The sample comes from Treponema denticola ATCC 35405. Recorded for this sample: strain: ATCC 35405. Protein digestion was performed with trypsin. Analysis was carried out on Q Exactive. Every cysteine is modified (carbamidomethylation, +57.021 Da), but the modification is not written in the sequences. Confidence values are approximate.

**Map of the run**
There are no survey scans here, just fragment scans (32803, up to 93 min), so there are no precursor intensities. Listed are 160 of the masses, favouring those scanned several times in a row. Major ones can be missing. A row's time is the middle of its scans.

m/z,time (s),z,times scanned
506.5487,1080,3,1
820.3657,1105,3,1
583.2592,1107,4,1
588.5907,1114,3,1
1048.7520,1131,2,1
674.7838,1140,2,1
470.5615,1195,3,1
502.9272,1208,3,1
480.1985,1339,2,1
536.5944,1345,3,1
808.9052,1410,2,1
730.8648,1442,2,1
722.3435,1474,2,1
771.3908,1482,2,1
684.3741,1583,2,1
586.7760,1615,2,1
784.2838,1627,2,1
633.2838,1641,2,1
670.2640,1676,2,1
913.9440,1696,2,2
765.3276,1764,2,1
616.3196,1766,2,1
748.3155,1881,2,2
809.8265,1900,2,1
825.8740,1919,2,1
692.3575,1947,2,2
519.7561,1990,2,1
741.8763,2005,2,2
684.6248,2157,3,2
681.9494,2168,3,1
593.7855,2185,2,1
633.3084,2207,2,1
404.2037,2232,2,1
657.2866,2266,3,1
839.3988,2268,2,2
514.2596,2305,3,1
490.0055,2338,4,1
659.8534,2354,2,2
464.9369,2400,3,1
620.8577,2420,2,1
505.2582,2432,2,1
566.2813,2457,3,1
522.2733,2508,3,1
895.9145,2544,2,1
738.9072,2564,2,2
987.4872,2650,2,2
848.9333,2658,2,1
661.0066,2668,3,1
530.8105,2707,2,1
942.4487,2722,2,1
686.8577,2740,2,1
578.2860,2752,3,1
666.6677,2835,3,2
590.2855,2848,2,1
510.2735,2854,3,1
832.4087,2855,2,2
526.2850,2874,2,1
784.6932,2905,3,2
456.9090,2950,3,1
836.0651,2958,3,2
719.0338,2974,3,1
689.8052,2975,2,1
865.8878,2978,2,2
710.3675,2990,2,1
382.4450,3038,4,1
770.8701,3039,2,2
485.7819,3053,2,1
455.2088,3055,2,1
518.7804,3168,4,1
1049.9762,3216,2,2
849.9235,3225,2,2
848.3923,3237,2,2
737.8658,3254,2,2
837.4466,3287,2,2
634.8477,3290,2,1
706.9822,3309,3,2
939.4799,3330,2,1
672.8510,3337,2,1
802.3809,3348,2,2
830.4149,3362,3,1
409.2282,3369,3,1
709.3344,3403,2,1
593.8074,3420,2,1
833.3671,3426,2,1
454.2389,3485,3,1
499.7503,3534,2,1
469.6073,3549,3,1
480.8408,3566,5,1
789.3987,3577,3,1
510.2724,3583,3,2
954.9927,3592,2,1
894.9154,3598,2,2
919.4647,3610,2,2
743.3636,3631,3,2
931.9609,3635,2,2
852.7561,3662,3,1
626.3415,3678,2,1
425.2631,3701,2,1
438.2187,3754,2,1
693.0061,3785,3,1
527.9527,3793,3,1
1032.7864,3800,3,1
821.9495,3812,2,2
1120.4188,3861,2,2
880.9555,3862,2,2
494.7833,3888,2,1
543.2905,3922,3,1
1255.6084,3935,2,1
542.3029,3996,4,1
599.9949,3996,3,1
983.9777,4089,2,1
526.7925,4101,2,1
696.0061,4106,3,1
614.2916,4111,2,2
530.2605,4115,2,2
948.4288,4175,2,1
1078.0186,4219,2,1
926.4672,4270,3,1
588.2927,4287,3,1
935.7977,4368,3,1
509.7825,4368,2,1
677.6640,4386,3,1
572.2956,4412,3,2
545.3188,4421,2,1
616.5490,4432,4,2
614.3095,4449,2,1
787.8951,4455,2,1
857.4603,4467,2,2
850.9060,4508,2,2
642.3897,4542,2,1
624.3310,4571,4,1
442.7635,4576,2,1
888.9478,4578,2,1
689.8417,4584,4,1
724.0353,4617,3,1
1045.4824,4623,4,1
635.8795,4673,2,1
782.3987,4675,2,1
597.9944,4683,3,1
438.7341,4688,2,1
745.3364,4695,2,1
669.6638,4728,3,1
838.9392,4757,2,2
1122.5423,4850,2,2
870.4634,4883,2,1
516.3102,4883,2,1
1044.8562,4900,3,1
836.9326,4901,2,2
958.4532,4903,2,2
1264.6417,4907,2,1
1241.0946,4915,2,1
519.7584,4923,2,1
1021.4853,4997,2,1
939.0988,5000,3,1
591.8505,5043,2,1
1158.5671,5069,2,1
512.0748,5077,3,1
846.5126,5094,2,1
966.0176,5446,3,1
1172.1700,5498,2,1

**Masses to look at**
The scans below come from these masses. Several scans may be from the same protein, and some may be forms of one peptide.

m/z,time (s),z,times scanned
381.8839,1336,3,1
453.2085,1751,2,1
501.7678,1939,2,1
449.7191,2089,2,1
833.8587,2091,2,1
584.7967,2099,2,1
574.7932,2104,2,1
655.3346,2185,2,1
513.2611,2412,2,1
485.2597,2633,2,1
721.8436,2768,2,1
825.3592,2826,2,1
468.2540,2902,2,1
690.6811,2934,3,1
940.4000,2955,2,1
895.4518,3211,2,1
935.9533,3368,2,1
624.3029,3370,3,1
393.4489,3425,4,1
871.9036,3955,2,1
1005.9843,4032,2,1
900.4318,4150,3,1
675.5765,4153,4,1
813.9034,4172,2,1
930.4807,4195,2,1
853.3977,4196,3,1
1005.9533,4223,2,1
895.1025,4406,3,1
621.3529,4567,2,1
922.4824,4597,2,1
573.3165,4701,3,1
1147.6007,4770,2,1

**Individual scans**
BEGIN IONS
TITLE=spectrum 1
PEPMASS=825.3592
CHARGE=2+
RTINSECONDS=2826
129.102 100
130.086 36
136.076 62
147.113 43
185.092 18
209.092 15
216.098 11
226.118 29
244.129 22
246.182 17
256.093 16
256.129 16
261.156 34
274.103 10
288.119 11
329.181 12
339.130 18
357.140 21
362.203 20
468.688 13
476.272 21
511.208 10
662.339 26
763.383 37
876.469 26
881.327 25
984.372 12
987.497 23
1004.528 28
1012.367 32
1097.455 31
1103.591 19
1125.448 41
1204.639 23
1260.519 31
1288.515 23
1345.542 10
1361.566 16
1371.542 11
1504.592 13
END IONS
Fragment ions: y1 147.113; y2 261.156; y3 362.203; b7 881.327; b8 1012.367; b9 1125.448; b10 1288.515; y1-H2O 129.102; y1-NH3 130.086; y2-NH3 244.129; b11-H2O 1371.542; a8 984.372; a9 1097.455; a10 1260.519; Imm-Y 136.076
Sequence: SDDEYRDMLYTNK (confidence 0.99)

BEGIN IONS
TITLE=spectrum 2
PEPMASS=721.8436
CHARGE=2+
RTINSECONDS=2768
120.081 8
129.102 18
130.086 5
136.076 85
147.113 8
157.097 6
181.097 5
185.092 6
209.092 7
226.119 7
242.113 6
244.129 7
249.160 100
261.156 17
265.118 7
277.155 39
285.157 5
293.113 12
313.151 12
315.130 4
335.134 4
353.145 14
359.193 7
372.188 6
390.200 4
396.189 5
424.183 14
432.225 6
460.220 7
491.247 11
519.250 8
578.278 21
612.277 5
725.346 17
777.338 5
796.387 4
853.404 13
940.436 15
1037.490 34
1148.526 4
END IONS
Fragment ions: y1 147.113; y2 261.156; y3 390.200; y4 491.247; y5 578.278; y6 725.346; y7 796.387; y8 853.404; y9 940.436; y10 1037.490; y10++ 519.250; b2 277.155; y1-H2O 129.102; y1-NH3 130.086; y2-NH3 244.129; y3-H2O 372.188; y11-H2O 1148.526; a2 249.160; internal-PS-CO 157.097; internal-PS 185.092; internal-PSG 242.113; internal-YE-CO 265.118; internal-YE 293.113; internal-PSGA 313.151; internal-PSGAF 460.220; Imm-F 120.081; Imm-Y 136.076
Sequence: IYEPSGAFSTENK (confidence 0.99)

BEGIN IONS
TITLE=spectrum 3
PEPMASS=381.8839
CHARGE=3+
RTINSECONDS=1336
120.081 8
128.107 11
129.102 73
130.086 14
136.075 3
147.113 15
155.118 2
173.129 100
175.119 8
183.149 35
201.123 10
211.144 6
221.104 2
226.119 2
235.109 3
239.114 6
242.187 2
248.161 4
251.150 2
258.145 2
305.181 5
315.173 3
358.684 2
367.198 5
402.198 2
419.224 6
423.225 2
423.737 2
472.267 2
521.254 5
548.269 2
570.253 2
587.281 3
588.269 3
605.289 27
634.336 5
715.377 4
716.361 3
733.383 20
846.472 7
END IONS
Fragment ions: y1 147.113; y2 248.161; y3 305.181; y4 419.224; y5 548.269; y6 605.289; y7 733.383; y7++ 367.198; y8 846.472; y8++ 423.737; y9++ 472.267; b2 201.123; y1-H2O 129.102; y1-NH3 130.086; y4-NH3 402.198; y6-H2O 587.281; y6-NH3 588.269; y7-H2O 715.377; y7-NH3 716.361; y7-NH3++ 358.684; a2 173.129; internal-PL-CO 183.149; internal-PL 211.144; internal-LK 242.187
Sequence: TVPLKGENGTK (confidence 0.99)

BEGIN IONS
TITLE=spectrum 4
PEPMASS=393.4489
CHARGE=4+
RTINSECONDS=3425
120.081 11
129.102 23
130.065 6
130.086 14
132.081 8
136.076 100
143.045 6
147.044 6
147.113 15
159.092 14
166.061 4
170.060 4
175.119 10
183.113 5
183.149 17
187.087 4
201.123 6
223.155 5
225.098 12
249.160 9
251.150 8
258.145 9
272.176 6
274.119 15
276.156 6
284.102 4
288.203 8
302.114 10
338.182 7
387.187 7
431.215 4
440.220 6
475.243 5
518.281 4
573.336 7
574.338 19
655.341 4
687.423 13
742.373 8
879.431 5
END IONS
Fragment ions: y1 147.113; y2 276.156; y4 518.281; y5 655.341; y6 742.373; y7 879.431; y7++ 440.220; y1-H2O 129.102; y1-NH3 130.086; y2-H2O 258.145; y3-H2O 387.187; y7-H2O++ 431.215; a2 249.160; internal-IH-CO 223.155; internal-HS 225.098; internal-IH 251.150; internal-DW-CO 274.119; internal-DW 302.114; internal-IHS 338.182; internal-IHSH 475.243; Imm-Y 136.076; Imm-W 159.092
Sequence: YLDWIHSHIEEK isolated at M+1 (confidence 0.90)

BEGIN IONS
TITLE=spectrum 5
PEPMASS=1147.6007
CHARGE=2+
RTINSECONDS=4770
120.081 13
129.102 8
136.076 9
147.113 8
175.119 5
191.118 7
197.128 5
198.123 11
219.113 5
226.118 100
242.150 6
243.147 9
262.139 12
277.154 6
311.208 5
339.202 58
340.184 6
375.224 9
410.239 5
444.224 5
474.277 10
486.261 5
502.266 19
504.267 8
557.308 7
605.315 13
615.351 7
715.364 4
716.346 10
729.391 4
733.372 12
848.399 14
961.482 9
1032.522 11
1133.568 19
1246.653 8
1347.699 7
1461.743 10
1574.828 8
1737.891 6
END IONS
Fragment ions: y1 147.113; y2 262.139; y3 375.224; y4 504.267; y5 605.315; y6 733.372; y7 848.399; y8 961.482; y9 1032.522; y10 1133.568; y11 1246.653; y12 1347.699; y13 1461.743; y14 1574.828; y15 1737.891; b2 219.113; b4 444.224; b5 557.308; y1-H2O 129.102; y4-H2O 486.261; y6-H2O 715.364; y6-NH3 716.346; a2 191.118; internal-PQ-CO 198.123; internal-PQ 226.118; internal-QL 242.150; internal-LY 277.154; internal-PQL 339.202; internal-PQLY 502.266; internal-PQLYL 615.351; internal-PQLYLN 729.391; Imm-F 120.081; Imm-Y 136.076
Sequence: AFPQLYLNTITALDQTEIDK (confidence 0.99)

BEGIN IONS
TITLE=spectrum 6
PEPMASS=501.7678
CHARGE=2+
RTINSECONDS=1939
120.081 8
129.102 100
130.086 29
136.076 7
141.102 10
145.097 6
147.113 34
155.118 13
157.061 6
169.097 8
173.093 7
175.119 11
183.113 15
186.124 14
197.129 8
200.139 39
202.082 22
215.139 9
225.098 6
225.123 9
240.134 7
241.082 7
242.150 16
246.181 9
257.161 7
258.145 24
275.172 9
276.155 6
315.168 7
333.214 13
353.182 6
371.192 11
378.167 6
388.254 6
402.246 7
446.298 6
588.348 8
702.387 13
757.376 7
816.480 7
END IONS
Fragment ions: y1 175.119; y3 402.246; y5 588.348; y6 702.387; b2 202.082
Sequence: SNVNSVLNR (confidence 0.80) or NLQEEIQK isolated at M+1 (confidence 0.10)
Different peptides fit this precursor.

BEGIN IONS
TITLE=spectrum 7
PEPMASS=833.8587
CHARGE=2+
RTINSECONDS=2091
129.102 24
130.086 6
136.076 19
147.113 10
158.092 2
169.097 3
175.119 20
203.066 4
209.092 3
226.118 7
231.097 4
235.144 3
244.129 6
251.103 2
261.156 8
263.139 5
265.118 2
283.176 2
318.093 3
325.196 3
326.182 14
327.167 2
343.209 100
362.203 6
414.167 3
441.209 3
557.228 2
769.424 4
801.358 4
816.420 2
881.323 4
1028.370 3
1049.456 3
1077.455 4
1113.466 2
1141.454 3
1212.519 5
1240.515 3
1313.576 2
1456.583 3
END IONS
Fragment ions: y1 147.113; y2 261.156; y3 362.203; b2 203.066; b3 318.093; b7 881.323; b8 1028.370; b9 1141.454; y1-H2O 129.102; y1-NH3 130.086; y2-NH3 244.129; b9-CH4SO 1077.455; b10-CH4SO 1240.515; precursor-CH4SO++ 801.358; Imm-Y 136.076
Sequence: SDDEYRDM[Oxidation]LYTNK isolated at M+1 (confidence 0.99)

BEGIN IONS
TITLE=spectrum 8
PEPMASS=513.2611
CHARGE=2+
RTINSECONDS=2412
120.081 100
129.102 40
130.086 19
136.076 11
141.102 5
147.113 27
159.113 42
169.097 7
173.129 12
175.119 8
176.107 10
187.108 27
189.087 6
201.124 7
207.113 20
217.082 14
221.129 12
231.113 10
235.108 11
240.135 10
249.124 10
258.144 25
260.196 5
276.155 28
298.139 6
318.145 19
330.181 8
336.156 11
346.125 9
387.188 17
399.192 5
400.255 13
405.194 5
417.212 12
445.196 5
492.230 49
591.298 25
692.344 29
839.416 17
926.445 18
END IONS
Fragment ions: y1 147.113; y2 276.155; y3 405.194; y4 492.230; y5 591.298; y6 692.344; y7 839.416; y8 926.445; b2 187.108; y1-H2O 129.102; y1-NH3 130.086; y2-H2O 258.144; y3-H2O 387.188; b2-H2O 169.097; b4-H2O 417.212; a2 159.113; internal-TV-CO 173.129; internal-SE-CO 189.087; internal-TV 201.124; internal-SF-CO 207.113; internal-SE 217.082; internal-FT-CO 221.129; internal-FT-H2O 231.113; internal-SF 235.108; internal-FT 249.124; internal-SFT-H2O 318.145; internal-SFT 336.156; internal-SEE 346.125; internal-VSEE 445.196; Imm-F 120.081
Sequence: VSFTVSEEK (confidence 0.99)

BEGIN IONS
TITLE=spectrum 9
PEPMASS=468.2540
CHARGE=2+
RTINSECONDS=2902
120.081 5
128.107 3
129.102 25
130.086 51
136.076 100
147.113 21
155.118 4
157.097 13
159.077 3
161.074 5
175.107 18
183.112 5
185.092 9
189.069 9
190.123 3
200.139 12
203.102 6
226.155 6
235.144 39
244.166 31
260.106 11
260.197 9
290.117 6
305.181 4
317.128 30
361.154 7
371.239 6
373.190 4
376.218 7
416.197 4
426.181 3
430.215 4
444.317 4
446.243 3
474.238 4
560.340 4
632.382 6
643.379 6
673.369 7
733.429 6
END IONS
Fragment ions: y1 147.113; y2 244.166; y6 673.369; y1-H2O 129.102; y1-NH3 130.086; y2-H2O 226.155; a2 235.144; internal-VG 157.097; internal-GM-CO 161.074; internal-GM 189.069; internal-MQ 260.106; internal-GMQ 317.128; internal-MQI 373.190; internal-VGMQ 416.197; internal-GMQI 430.215; Imm-Y 136.076
Sequence: YVGMQIPK (confidence 0.90)

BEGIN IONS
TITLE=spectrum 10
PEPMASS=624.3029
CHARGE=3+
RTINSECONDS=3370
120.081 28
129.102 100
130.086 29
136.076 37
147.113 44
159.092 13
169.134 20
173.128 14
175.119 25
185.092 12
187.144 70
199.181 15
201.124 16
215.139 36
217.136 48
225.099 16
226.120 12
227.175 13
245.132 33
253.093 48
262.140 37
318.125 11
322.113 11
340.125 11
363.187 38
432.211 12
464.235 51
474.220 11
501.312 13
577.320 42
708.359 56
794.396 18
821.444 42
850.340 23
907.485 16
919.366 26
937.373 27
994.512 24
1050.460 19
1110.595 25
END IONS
Fragment ions: y1 147.113; y2 262.140; y3 363.187; y4 464.235; y5 577.320; y6 708.359; y7 821.444; b4 432.211; b8 850.340; b9 937.373; b10 1050.460; y1-H2O 129.102; y1-NH3 130.086; b9-H2O 919.366; internal-SI-CO 173.128; internal-LT-CO 187.144; internal-II-CO 199.181; internal-SI 201.124; internal-LT 215.139; internal-IM-CO 217.136; internal-II 227.175; internal-IM 245.132
Sequence: KTSDESSDSIIMLTTDK (confidence 0.99)

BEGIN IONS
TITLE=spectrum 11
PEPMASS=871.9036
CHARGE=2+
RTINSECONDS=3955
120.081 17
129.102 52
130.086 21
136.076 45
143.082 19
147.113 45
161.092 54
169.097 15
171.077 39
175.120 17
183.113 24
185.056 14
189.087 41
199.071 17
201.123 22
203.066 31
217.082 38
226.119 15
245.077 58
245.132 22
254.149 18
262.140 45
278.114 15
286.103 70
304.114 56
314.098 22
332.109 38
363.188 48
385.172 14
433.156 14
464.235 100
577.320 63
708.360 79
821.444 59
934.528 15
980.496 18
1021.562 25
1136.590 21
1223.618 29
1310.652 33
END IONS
Compared with scan 10, this peptide measures about 128.09 Da lighter. The peaks in common include scan 10's y1, y2, y3, y4, y5, y6 and y7. Moved by the same mass: that scan's b4 to 304.114 (b3 here).
Fragment ions: y1 147.113; y2 262.140; y3 363.188; y4 464.235; y5 577.320; y6 708.360; y7 821.444; y8 934.528; y9 1021.562; y10 1136.590; y11 1223.618; y12 1310.652; b2 189.087; b3 304.114; b4 433.156; y1-H2O 129.102; y1-NH3 130.086; b2-H2O 171.077; b3-H2O 286.103; a2 161.092; internal-SI-H2O 183.113; internal-SD-H2O 185.056; internal-ES-H2O 199.071; internal-SI 201.123; internal-SD 203.066; internal-ES 217.082; internal-DE 245.077; internal-IM 245.132; internal-SDE-H2O 314.098; internal-SDE 332.109
Sequence: TSDESSDSIIMLTTDK (confidence 0.99)

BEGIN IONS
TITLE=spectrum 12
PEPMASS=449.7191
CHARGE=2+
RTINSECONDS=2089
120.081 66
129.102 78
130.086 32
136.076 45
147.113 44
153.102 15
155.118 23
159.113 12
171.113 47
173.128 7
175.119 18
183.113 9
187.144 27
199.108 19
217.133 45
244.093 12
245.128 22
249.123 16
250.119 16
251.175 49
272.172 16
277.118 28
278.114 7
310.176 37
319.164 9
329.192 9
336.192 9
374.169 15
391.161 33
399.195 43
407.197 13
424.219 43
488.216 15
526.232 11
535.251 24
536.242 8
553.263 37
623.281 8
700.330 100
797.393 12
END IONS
Fragment ions: y1 147.113; y2 310.176; y3 424.219; y4 553.263; y5 700.330; y6++ 399.195; b2 199.108; y1-H2O 129.102; y1-NH3 130.086; y3-NH3 407.197; y4-H2O 535.251; a2 171.113; internal-PF-CO 217.133; internal-EN 244.093; internal-PF 245.128; internal-FE-CO 249.123; internal-NY-CO 250.119; internal-FE 277.118; internal-NY 278.114; internal-PFE 374.169; internal-FEN 391.161; internal-PFEN 488.216; Imm-F 120.081; Imm-Y 136.076
Sequence: TPFENYK (confidence 0.99)

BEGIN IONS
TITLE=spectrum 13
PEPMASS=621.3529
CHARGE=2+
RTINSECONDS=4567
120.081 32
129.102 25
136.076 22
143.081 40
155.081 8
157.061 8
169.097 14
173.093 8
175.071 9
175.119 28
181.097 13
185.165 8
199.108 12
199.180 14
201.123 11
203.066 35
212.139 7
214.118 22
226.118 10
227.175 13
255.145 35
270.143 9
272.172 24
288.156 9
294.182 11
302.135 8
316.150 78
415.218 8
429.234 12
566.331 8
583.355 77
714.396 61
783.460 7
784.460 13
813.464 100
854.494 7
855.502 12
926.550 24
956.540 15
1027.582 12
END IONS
Fragment ions: y1 175.119; y2 272.172; y5 583.355; y6 714.396; y7 813.464; y8 926.550; b2 203.066; b3 316.150; b4 429.234; y2-NH3 255.145; y5-NH3 566.331; a2 175.071; a3 288.156; internal-PT-H2O 181.097; internal-PT 199.108; internal-LI-CO 199.180; internal-LI 227.175
Sequence: SDLIVMPTLPR (confidence 0.99)

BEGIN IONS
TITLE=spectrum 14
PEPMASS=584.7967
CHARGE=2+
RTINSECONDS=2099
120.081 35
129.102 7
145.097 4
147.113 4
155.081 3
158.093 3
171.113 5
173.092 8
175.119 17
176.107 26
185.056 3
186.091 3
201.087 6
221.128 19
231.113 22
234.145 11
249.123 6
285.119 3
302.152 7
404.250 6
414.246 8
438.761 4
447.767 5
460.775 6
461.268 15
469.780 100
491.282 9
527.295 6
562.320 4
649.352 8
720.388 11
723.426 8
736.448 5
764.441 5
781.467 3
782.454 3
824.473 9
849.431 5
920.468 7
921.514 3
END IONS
Fragment ions: y1 147.113; y2 234.145; y4 404.250; y5 491.282; y6 562.320; y7 649.352; y8 720.388; y9 849.431; y10 920.468; b2 249.123; y1-H2O 129.102; b2-H2O 231.113; b3-H2O 302.152; a2 221.128; Imm-F 120.081
Sequence: FTAEASASGISK (confidence 0.99)

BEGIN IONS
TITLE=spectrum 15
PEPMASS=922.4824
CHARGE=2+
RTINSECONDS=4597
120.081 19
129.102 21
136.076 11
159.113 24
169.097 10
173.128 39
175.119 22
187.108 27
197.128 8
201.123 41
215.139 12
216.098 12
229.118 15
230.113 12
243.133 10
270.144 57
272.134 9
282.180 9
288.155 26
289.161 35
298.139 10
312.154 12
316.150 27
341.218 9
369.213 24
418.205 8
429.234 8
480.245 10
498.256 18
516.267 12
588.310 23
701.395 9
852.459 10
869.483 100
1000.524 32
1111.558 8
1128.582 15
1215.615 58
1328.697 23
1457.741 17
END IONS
Fragment ions: y1 175.119; y2 289.161; y3 418.205; y5 588.310; y6 701.395; y8 869.483; y9 1000.524; y10 1128.582; y11 1215.615; y12 1328.697; y13 1457.741; b2 201.123; b3 288.155; b5 516.267; y2-NH3 272.134; y8-NH3 852.459; y10-NH3 1111.558; b3-H2O 270.144; b4-H2O 369.213; b5-H2O 498.256; a2 173.128; internal-SV-CO 159.113; internal-PA 169.097; internal-SV 187.108; internal-EI-CO 215.139; internal-SQ 216.098; internal-VE 229.118; internal-EI 243.133; internal-PAL 282.180; internal-SVE-H2O 298.139; internal-SVE 316.150; internal-LSVE 429.234
Sequence: SLSVEISQMPALGLENR (confidence 0.99)

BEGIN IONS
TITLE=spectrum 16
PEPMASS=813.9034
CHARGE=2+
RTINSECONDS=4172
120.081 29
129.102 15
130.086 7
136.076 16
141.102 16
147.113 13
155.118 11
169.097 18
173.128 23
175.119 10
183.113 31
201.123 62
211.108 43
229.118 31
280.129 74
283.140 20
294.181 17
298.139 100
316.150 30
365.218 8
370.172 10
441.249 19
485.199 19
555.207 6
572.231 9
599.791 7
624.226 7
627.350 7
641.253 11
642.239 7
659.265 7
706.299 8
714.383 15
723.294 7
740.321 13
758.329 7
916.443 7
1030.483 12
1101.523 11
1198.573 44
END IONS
Fragment ions: y1 147.113; y2 294.181; y3 441.249; y5 627.350; y6 714.383; y8 916.443; y9 1030.483; y10 1101.523; y11 1198.573; y11++ 599.791; b2 229.118; b3 316.150; y1-H2O 129.102; y1-NH3 130.086; b2-H2O 211.108; b3-H2O 298.139; a2 201.123; internal-PA-CO 141.102; internal-PA 169.097; internal-PAN 283.140; internal-PANS 370.172; internal-PANSD 485.199; internal-PANSDS 572.231; Imm-F 120.081
Sequence: EVSIPANSDSSVFFK (confidence 0.99)

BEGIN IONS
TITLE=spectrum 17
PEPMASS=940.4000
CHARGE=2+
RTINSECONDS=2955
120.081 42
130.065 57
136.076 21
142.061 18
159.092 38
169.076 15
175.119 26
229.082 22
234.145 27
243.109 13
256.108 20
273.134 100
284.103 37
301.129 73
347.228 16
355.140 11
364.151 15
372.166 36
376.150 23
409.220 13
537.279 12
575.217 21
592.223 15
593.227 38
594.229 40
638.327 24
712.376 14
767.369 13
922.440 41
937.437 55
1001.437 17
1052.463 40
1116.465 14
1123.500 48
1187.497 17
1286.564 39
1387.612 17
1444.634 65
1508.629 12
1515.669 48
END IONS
Fragment ions: y1 175.119; y3 409.220; y4 537.279; y5 638.327; y6 767.369; y8 1001.437; y9 1116.465; y10 1187.497; y13 1508.629; b2 301.129; b3 372.166; y8-CH4SO 937.437; y9-CH4SO 1052.463; y10-CH4SO 1123.500; y11-CH4SO 1286.564; y12-CH4SO 1387.612; y13-CH4SO 1444.634; y14-CH4SO 1515.669; b2-NH3 284.103; b3-NH3 355.140; a2 273.134; Imm-Y 136.076; Imm-W 159.092
Sequence: NWAGTYADSM[Oxidation]ETQAYR (confidence 0.99)

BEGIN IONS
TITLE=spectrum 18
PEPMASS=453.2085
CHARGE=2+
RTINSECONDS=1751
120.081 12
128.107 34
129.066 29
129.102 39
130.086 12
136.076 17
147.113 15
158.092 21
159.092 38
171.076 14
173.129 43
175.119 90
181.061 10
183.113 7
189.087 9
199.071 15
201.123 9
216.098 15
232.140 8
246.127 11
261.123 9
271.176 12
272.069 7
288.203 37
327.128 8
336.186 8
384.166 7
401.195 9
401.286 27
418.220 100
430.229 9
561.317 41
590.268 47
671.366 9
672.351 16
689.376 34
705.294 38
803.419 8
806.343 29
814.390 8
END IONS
Fragment ions: y1 175.119; y2 232.140; y3 418.220; y5 590.268; y6 705.294; y7 806.343; b2 201.123; y1-NH3 158.092; y3-NH3 401.195; b2-H2O 183.113; a2 173.129; Imm-W 159.092
Sequence: VTDGDWGR (confidence 0.99)
Likely interfering peptide: TNQCILR, charge 2, m/z 452.74; its peaks: b2 216.098; y2 288.203; y3 401.286; y4 561.317; y5 689.376; y6 803.419

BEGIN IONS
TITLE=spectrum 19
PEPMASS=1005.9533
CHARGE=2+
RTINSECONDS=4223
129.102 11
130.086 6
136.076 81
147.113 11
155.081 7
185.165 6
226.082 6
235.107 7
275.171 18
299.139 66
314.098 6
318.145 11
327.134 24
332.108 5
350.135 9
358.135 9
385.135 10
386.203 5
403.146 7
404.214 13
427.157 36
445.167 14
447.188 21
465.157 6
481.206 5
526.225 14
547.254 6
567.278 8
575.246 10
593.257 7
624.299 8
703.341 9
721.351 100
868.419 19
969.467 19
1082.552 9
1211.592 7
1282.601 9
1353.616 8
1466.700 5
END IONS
Fragment ions: y1 147.113; y3 275.171; y4 404.214; y5 567.278; y6 624.299; y7 721.351; y8 868.419; y9 969.467; y10 1082.552; y11 1211.592; b2 327.134; y1-H2O 129.102; y1-NH3 130.086; y4-H2O 386.203; y7-H2O 703.341; a2 299.139; internal-PG 155.081; internal-YA 235.107; internal-DDT-H2O 314.098; internal-PGY 318.145; internal-DDT 332.108; internal-YAD 350.135; internal-ADDT 403.146; internal-PGYE 447.188; internal-PGYEGA 575.246; Imm-Y 136.076
Sequence: YYADDTAEITFPGYEGAK (confidence 0.99)

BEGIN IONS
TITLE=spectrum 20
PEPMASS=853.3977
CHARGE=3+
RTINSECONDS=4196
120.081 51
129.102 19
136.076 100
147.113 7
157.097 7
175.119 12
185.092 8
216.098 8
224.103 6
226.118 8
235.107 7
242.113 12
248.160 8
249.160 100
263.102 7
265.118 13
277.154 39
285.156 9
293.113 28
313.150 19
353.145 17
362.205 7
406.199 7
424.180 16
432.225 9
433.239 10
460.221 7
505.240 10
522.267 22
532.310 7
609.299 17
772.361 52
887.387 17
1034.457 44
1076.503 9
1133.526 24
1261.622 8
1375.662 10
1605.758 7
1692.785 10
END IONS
Fragment ions: y1 175.119; y4 522.267; y5 609.299; y6 772.361; y7 887.387; y8 1034.457; y9 1133.526; y10 1261.622; y11 1375.662; y13 1605.758; y14 1692.785; y19++ 1076.503; b2 277.154; b3 406.199; y4-NH3 505.240; a2 249.160; internal-PS-CO 157.097; internal-PS 185.092; internal-SGA 216.098; internal-PSG-H2O 224.103; internal-FS 235.107; internal-PSG 242.113; internal-FD 263.102; internal-YE-CO 265.118; internal-YE 293.113; internal-PSGA 313.150; internal-PSGAF 460.221; Imm-F 120.081; Imm-Y 136.076
Sequence: IYEPSGAFSTENKVFDYSPYSR isolated at M+1 (confidence 0.90)

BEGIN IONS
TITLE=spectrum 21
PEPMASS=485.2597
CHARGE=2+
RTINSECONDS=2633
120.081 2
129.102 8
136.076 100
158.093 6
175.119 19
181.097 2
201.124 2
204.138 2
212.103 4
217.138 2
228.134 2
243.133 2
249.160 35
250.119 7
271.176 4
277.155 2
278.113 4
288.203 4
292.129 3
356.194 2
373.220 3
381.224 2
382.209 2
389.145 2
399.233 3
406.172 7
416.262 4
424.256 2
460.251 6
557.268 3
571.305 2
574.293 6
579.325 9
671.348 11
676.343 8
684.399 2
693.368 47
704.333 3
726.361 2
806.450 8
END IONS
Fragment ions: y1 175.119; y2 288.203; y3 416.262; y4 579.325; y5 693.368; y6 806.450; b2 277.155; y1-NH3 158.093; y2-NH3 271.176; y3-NH3 399.233; y5-NH3 676.343; a2 249.160; internal-IN 228.134; internal-NY-CO 250.119; internal-NY 278.113; internal-YQ 292.129; internal-NYQ 406.172; Imm-Y 136.076
Sequence: YINYQLR (confidence 0.99)
Likely interfering peptide: AEKIELVPNSPTR, charge 3, m/z 485.27; its peaks: y3 373.220; y4 460.251; b5 571.305; y5 574.293; y6 671.348

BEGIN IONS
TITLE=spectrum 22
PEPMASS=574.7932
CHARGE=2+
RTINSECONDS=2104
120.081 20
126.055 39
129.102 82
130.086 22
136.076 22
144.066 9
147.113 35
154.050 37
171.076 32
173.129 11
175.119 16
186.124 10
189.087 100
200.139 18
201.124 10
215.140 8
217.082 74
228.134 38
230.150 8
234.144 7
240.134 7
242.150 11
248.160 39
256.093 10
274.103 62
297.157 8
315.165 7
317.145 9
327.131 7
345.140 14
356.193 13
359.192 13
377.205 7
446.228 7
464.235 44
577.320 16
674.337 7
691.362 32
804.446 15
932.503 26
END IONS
Fragment ions: y1 147.113; y2 248.160; y3 377.205; y4 464.235; y5 577.320; y6 691.362; y7 804.446; y9 932.503; b2 217.082; b3 274.103; b4 345.140; y1-H2O 129.102; y1-NH3 130.086; y2-H2O 230.150; y3-H2O 359.192; y4-H2O 446.228; y6-NH3 674.337; b3-H2O 256.093; b4-H2O 327.131; a2 189.087; a4 317.145; internal-IS-CO 173.129; internal-IN-CO 200.139; internal-IS 201.124; internal-IN 228.134; internal-GAI 242.150; internal-NIS-H2O 297.157; internal-NIS 315.165; internal-GAIN 356.193
Sequence: SEGAINISETK (confidence 0.99)

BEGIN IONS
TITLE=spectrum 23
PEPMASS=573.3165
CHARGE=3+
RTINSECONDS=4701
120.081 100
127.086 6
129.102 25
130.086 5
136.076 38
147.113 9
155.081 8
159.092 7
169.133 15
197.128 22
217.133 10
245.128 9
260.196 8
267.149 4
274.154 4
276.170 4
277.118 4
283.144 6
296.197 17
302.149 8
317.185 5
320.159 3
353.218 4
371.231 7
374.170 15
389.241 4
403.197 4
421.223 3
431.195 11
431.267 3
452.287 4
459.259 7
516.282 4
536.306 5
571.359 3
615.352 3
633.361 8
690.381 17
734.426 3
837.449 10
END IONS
Fragment ions: y1 147.113; y2 260.196; y3 389.241; y4 536.306; y5 633.361; y5++ 317.185; y6 690.381; y7 837.449; b2 276.170; b5 571.359; b6 734.426; y1-H2O 129.102; y1-NH3 130.086; y3-H2O 371.231; y5-H2O 615.352; internal-GP-CO 127.086; internal-GP 155.081; internal-PV-CO 169.133; internal-PV 197.128; internal-PF-CO 217.133; internal-PF 245.128; internal-FE 277.118; internal-PVV 296.197; internal-FGP 302.149; internal-PFE 374.170; internal-GPFE 431.195; internal-PVVY 459.259; Imm-F 120.081; Imm-Y 136.076
Sequence: FKPVVYFFGPFEIK (confidence 0.99)

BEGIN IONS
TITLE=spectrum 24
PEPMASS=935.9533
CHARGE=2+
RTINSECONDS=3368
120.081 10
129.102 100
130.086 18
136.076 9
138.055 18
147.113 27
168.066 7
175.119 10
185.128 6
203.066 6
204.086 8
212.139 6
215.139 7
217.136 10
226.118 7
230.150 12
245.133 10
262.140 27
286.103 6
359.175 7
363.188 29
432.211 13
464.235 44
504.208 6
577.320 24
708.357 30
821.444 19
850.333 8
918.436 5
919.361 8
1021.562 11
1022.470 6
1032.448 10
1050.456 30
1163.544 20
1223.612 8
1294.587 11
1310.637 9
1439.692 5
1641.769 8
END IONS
The same neutral mass as scan 10, at another charge and at about the same time. The peaks in common include scan 10's b10, y1, y2, y3, y4, y5, y6 and y7.
Fragment ions: y1 147.113; y2 262.140; y3 363.188; y4 464.235; y5 577.320; y6 708.357; y7 821.444; y9 1021.562; y11 1223.612; y13 1439.692; y15 1641.769; b2 230.150; b4 432.211; b10 1050.456; b11 1163.544; b12 1294.587; y1-H2O 129.102; y1-NH3 130.086; b2-H2O 212.139; b9-H2O 919.361; b10-H2O 1032.448; a10 1022.470; internal-SD 203.066; internal-LT 215.139; internal-IM-CO 217.136; internal-IM 245.133
Sequence: KTSDESSDSIIMLTTDK (confidence 0.99)

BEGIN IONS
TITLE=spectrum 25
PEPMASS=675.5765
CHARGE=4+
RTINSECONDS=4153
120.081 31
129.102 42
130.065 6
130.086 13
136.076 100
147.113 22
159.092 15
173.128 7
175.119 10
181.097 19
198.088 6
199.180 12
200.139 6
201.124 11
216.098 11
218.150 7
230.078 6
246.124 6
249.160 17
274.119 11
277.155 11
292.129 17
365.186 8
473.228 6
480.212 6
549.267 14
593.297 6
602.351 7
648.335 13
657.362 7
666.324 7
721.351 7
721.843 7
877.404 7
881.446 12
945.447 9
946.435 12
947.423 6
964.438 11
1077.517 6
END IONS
Fragment ions: y1 147.113; y2 218.150; y3 365.186; y4 480.212; y5 593.297; y6 721.351; y8 945.447; y8++ 473.228; y11++ 666.324; b2 200.139; b5 549.267; b6 648.335; b8 877.404; b9 964.438; b10 1077.517; y1-H2O 129.102; y1-NH3 130.086; y2-NH3 201.124; y6-CH4SO 657.362; y8-CH4SO 881.446; y12-NH3++ 721.843; b3-H2O++ 120.081; b9-H2O 946.435; internal-QS-H2O 198.088; internal-QS 216.098; internal-ND 230.078; internal-SW-CO 246.124; internal-IY-CO 249.160; internal-SW 274.119; internal-IY 277.155; internal-YQ 292.129; Imm-Y 136.076; Imm-W 159.092
Sequence: KAGYEVNDSIYQSWLSHQIDM[Oxidation]AK (confidence 0.99)

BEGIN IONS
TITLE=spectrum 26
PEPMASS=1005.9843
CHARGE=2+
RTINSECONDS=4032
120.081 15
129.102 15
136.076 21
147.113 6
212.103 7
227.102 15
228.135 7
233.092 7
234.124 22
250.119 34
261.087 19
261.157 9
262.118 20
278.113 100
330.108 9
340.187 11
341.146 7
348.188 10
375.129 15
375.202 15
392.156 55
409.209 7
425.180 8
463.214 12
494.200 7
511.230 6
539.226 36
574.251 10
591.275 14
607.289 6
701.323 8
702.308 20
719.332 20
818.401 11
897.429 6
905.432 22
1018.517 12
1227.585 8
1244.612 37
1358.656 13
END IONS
Fragment ions: y1 147.113; y2 261.157; y3 348.188; y4 463.214; y5 591.275; y6 719.332; y7 818.401; y8 905.432; y9 1018.517; y11 1244.612; y12 1358.656; b2 278.113; b3 392.156; b4 539.226; y1-H2O 129.102; y5-NH3 574.251; y6-H2O 701.323; y6-NH3 702.308; y11-NH3 1227.585; b2-NH3 261.087; b3-NH3 375.129; a2 250.119; a4 511.230; internal-NP 212.103; internal-PE 227.102; internal-IN 228.135; internal-NF-CO 234.124; internal-NF 262.118; internal-PEL 340.187; internal-NPE 341.146; internal-NFI 375.202; internal-YNF 425.180; Imm-F 120.081; Imm-Y 136.076
Sequence: NYNFINPELSVQQDSNK isolated at M+1 (confidence 0.99)

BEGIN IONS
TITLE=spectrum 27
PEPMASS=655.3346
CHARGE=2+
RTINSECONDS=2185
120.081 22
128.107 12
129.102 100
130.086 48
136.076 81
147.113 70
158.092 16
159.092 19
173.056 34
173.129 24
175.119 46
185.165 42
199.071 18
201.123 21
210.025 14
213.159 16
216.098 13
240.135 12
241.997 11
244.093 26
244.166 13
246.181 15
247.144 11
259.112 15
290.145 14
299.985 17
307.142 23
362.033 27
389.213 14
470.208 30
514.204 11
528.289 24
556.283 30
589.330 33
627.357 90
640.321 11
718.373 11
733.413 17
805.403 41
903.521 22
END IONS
Fragment ions: y1 147.113; y2 246.181; y6 733.413; y8 903.521; b2 173.056; b3 244.093; y1-H2O 129.102; y1-NH3 130.086; a3 216.098; Imm-Y 136.076
Sequence: DGAYGIKEETVK (confidence 0.99)

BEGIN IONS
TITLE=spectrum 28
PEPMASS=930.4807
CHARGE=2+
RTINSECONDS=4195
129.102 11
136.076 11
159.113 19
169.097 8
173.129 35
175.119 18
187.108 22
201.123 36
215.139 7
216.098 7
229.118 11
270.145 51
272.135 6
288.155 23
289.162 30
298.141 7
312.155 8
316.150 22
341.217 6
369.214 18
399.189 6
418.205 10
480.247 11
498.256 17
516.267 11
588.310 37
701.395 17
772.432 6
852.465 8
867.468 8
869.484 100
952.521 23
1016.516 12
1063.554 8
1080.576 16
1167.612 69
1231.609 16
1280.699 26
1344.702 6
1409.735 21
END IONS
Compared with scan 15, this peptide measures about 16.00 Da heavier. Recurring here: scan 15's b3, b5, y1, y2, y3, y5, y6 and y8. Shifted by that mass: scan 15's y9 to 1016.516, y11 to 1231.609, y12 to 1344.702.
Fragment ions: y1 175.119; y2 289.162; y3 418.205; y5 588.310; y6 701.395; y7 772.432; y8 869.484; y9 1016.516; y11 1231.609; y12 1344.702; b2 201.123; b3 288.155; b5 516.267; y2-NH3 272.135; y8-NH3 852.465; y9-CH4SO 952.521; y10-CH4SO 1080.576; y11-CH4SO 1167.612; y12-CH4SO 1280.699; y13-CH4SO 1409.735; b3-H2O 270.145; b4-H2O 369.214; b5-H2O 498.256; a2 173.129; internal-SV-CO 159.113; internal-PA 169.097; internal-SV 187.108; internal-SQ 216.098; internal-VE 229.118; internal-SVE-H2O 298.141; internal-SVE 316.150
Sequence: SLSVEISQM[Oxidation]PALGLENR (confidence 0.99)

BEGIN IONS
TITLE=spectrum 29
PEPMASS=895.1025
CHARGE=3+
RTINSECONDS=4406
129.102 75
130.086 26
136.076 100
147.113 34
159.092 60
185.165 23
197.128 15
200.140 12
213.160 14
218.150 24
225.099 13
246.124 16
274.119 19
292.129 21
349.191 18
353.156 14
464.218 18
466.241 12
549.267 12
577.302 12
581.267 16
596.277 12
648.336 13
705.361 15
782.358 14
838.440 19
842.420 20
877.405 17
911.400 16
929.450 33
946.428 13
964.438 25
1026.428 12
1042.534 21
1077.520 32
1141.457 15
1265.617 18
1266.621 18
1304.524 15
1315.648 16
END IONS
Against scan 25, this peptide measures about 15.99 Da lighter. Shared peaks include that scan's b2, b5, b6, b8, b9, b10, y1 and y2. Moved by the same mass: scan 25's y3 to 349.191, y4 to 464.218, y5 to 577.302, y6 to 705.361, y8 to 929.450.
Fragment ions: y1 147.113; y2 218.150; y3 349.191; y4 464.218; y5 577.302; y6 705.361; y7 842.420; y8 929.450; y9 1042.534; y11 1315.648; b2 200.140; b5 549.267; b6 648.336; b8 877.405; b9 964.438; b10 1077.520; y1-H2O 129.102; y1-NH3 130.086; b9-H2O 946.428; internal-SH 225.099; internal-SW-CO 246.124; internal-SW 274.119; internal-YQ 292.129; internal-SHQ 353.156; internal-LSHQ 466.241; Imm-Y 136.076; Imm-W 159.092
Sequence: KAGYEVNDSIYQSWLSHQIDMAK (confidence 0.99)

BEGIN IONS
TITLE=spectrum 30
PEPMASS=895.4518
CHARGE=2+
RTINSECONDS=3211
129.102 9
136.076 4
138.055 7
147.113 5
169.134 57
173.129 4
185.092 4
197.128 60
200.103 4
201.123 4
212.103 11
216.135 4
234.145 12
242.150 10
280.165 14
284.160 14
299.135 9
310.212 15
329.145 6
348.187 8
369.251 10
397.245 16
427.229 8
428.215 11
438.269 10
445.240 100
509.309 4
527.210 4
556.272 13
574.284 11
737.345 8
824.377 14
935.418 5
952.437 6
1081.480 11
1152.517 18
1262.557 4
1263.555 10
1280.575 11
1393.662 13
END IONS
Fragment ions: y1 147.113; y2 234.145; y3 348.187; y4 445.240; y5 574.284; y6 737.345; y7 824.377; y8 952.437; y9 1081.480; y10 1152.517; y11 1280.575; y12 1393.662; b2 201.123; b4 397.245; y1-H2O 129.102; y2-H2O 216.135; y4-H2O 427.229; y4-NH3 428.215; y5-H2O 556.272; y8-NH3 935.418; y11-H2O 1262.557; y11-NH3 1263.555; b3-H2O 280.165; a2 173.129; a4 369.251; internal-PV-CO 169.134; internal-SP 185.092; internal-PV 197.128; internal-QA 200.103; internal-PN 212.103; internal-IQ 242.150; internal-SPV 284.160; internal-PNS 299.135; internal-PVI 310.212; internal-QAE 329.145; internal-PVIQ 438.269; internal-PVIQA 509.309; Imm-Y 136.076
Sequence: LSPVIQAEQSYEPNSK (confidence 0.99)

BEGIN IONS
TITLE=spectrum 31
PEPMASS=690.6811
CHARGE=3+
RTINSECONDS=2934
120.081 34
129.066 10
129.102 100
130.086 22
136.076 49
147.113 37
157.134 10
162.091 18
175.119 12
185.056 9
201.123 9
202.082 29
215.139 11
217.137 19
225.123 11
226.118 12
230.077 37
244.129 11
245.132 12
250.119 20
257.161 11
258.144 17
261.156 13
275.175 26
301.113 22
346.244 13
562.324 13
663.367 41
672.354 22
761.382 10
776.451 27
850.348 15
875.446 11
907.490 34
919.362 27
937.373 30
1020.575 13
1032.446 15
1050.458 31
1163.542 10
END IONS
Compared with scan 24, the neutral mass is about 199.13 Da heavier. Recurring here: scan 24's b10, b11 and y1. Shifted by that mass: scan 24's y3 to 562.324 (y5 here), y4 to 663.367 (y6 here), y5 to 776.451 (y7 here), y6 to 907.490 (y8 here), y7 to 1020.575 (y9 here).
Fragment ions: y1 147.113; y3 346.244; y5 562.324; y6 663.367; y7 776.451; y8 907.490; y9 1020.575; b8 850.348; b9 937.373; b10 1050.458; b11 1163.542; y1-H2O 129.102; y1-NH3 130.086; y2-NH3 201.123; b9-H2O 919.362; b10-H2O 1032.446
Sequence: KTSDESSDSIIMLTTDKAK (confidence 0.99)

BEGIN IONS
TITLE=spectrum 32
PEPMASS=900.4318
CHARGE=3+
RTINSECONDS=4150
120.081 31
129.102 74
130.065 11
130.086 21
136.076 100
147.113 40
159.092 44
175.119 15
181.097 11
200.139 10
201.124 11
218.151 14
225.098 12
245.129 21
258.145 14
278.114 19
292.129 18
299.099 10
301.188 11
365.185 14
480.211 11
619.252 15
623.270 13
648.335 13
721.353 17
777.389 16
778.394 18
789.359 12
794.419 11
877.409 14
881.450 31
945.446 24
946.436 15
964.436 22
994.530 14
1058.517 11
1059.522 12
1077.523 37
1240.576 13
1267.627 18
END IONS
The same neutral mass as scan 25, in a different charge state and at about the same time. Recurring here: scan 25's b9, b10, y1, y2, y3, y4, y6 and y8.
Fragment ions: y1 147.113; y2 218.151; y3 365.185; y4 480.211; y6 721.353; y8 945.446; y9 1058.517; b2 200.139; b6 648.335; b8 877.409; b9 964.436; b10 1077.523; b11 1240.576; y1-H2O 129.102; y1-NH3 130.086; y2-NH3 201.124; y3-CH4SO 301.188; y7-CH4SO 794.419; y8-CH4SO 881.450; y9-CH4SO 994.530; b3-H2O++ 120.081; b9-H2O 946.436; b10-H2O 1059.522; internal-SH 225.098; internal-YQ 292.129; Imm-Y 136.076; Imm-W 159.092
Sequence: KAGYEVNDSIYQSWLSHQIDM[Oxidation]AK (confidence 0.99)

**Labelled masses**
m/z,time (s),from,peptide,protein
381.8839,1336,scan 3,TVPLKGENGTK,Alpha-2-macroglobulin family protein (Q73KT0)
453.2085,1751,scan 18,VTDGDWGR,Alpha-2-macroglobulin family protein (Q73KT0)
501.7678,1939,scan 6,SNVNSVLNR (uncertain),"Alpha-2-macroglobulin family protein (Q73KT0), if the peptide is right"
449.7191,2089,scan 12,TPFENYK,Alpha-2-macroglobulin family protein (Q73KT0)
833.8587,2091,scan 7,SDDEYRDM[Oxidation]LYTNK isolated at M+1,Alpha-2-macroglobulin family protein (Q73KT0)
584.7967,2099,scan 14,FTAEASASGISK,Alpha-2-macroglobulin family protein (Q73KT0)
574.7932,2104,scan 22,SEGAINISETK,Alpha-2-macroglobulin family protein (Q73KT0)
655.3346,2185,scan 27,DGAYGIKEETVK,Alpha-2-macroglobulin family protein (Q73KT0)
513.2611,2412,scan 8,VSFTVSEEK,Alpha-2-macroglobulin family protein (Q73KT0)
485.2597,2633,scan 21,YINYQLR,Alpha-2-macroglobulin family protein (Q73KT0)
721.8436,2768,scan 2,IYEPSGAFSTENK,Alpha-2-macroglobulin family protein (Q73KT0)
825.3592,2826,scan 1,SDDEYRDMLYTNK,Alpha-2-macroglobulin family protein (Q73KT0)
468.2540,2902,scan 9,YVGMQIPK,Alpha-2-macroglobulin family protein (Q73KT0)
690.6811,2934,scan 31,KTSDESSDSIIMLTTDKAK,Alpha-2-macroglobulin family protein (Q73KT0)
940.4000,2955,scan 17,NWAGTYADSM[Oxidation]ETQAYR,Alpha-2-macroglobulin family protein (Q73KT0)
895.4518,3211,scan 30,LSPVIQAEQSYEPNSK,Alpha-2-macroglobulin family protein (Q73KT0)
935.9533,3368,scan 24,KTSDESSDSIIMLTTDK,Alpha-2-macroglobulin family protein (Q73KT0)
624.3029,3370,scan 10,KTSDESSDSIIMLTTDK,Alpha-2-macroglobulin family protein (Q73KT0)
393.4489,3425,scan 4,YLDWIHSHIEEK isolated at M+1,-
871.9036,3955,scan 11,TSDESSDSIIMLTTDK,Alpha-2-macroglobulin family protein (Q73KT0)
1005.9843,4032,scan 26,NYNFINPELSVQQDSNK isolated at M+1,Alpha-2-macroglobulin family protein (Q73KT0)
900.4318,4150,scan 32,KAGYEVNDSIYQSWLSHQIDM[Oxidation]AK,Alpha-2-macroglobulin family protein (Q73KT0)
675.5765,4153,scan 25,KAGYEVNDSIYQSWLSHQIDM[Oxidation]AK,Alpha-2-macroglobulin family protein (Q73KT0)
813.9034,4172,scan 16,EVSIPANSDSSVFFK,Alpha-2-macroglobulin family protein (Q73KT0)
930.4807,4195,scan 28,SLSVEISQM[Oxidation]PALGLENR,Alpha-2-macroglobulin family protein (Q73KT0)
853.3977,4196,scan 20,IYEPSGAFSTENKVFDYSPYSR isolated at M+1,Alpha-2-macroglobulin family protein (Q73KT0)
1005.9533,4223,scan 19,YYADDTAEITFPGYEGAK,Alpha-2-macroglobulin family protein (Q73KT0)
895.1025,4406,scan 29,KAGYEVNDSIYQSWLSHQIDMAK,Alpha-2-macroglobulin family protein (Q73KT0)
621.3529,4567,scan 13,SDLIVMPTLPR,Alpha-2-macroglobulin family protein (Q73KT0)
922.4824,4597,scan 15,SLSVEISQMPALGLENR,Alpha-2-macroglobulin family protein (Q73KT0)
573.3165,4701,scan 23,FKPVVYFFGPFEIK,Alpha-2-macroglobulin family protein (Q73KT0)
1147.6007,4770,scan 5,AFPQLYLNTITALDQTEIDK,Alpha-2-macroglobulin family protein (Q73KT0)

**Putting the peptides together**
- Scans 1, 2, 3, 5, 7, 8, 9, 10, 11, 12, 13, 14, 15, 16, 17, 18, 19, 20, 21, 22, 23, 24, 25, 26, 27, 28, 29, 30, 31 and 32: 25 peptides of Alpha-2-macroglobulin family protein (TDE_2137, Q73KT0). These scans cover residues 750-773, 809-851, 922-929, 958-994, 1068-1092, 1170-1183, 1210-1221, 1224-1234, 1264-1289, 1300-1311, 1345-1372, 1391-1410, 1422-1428 and 1458-1496 of its 1834 residues. Scan 6 may belong here too.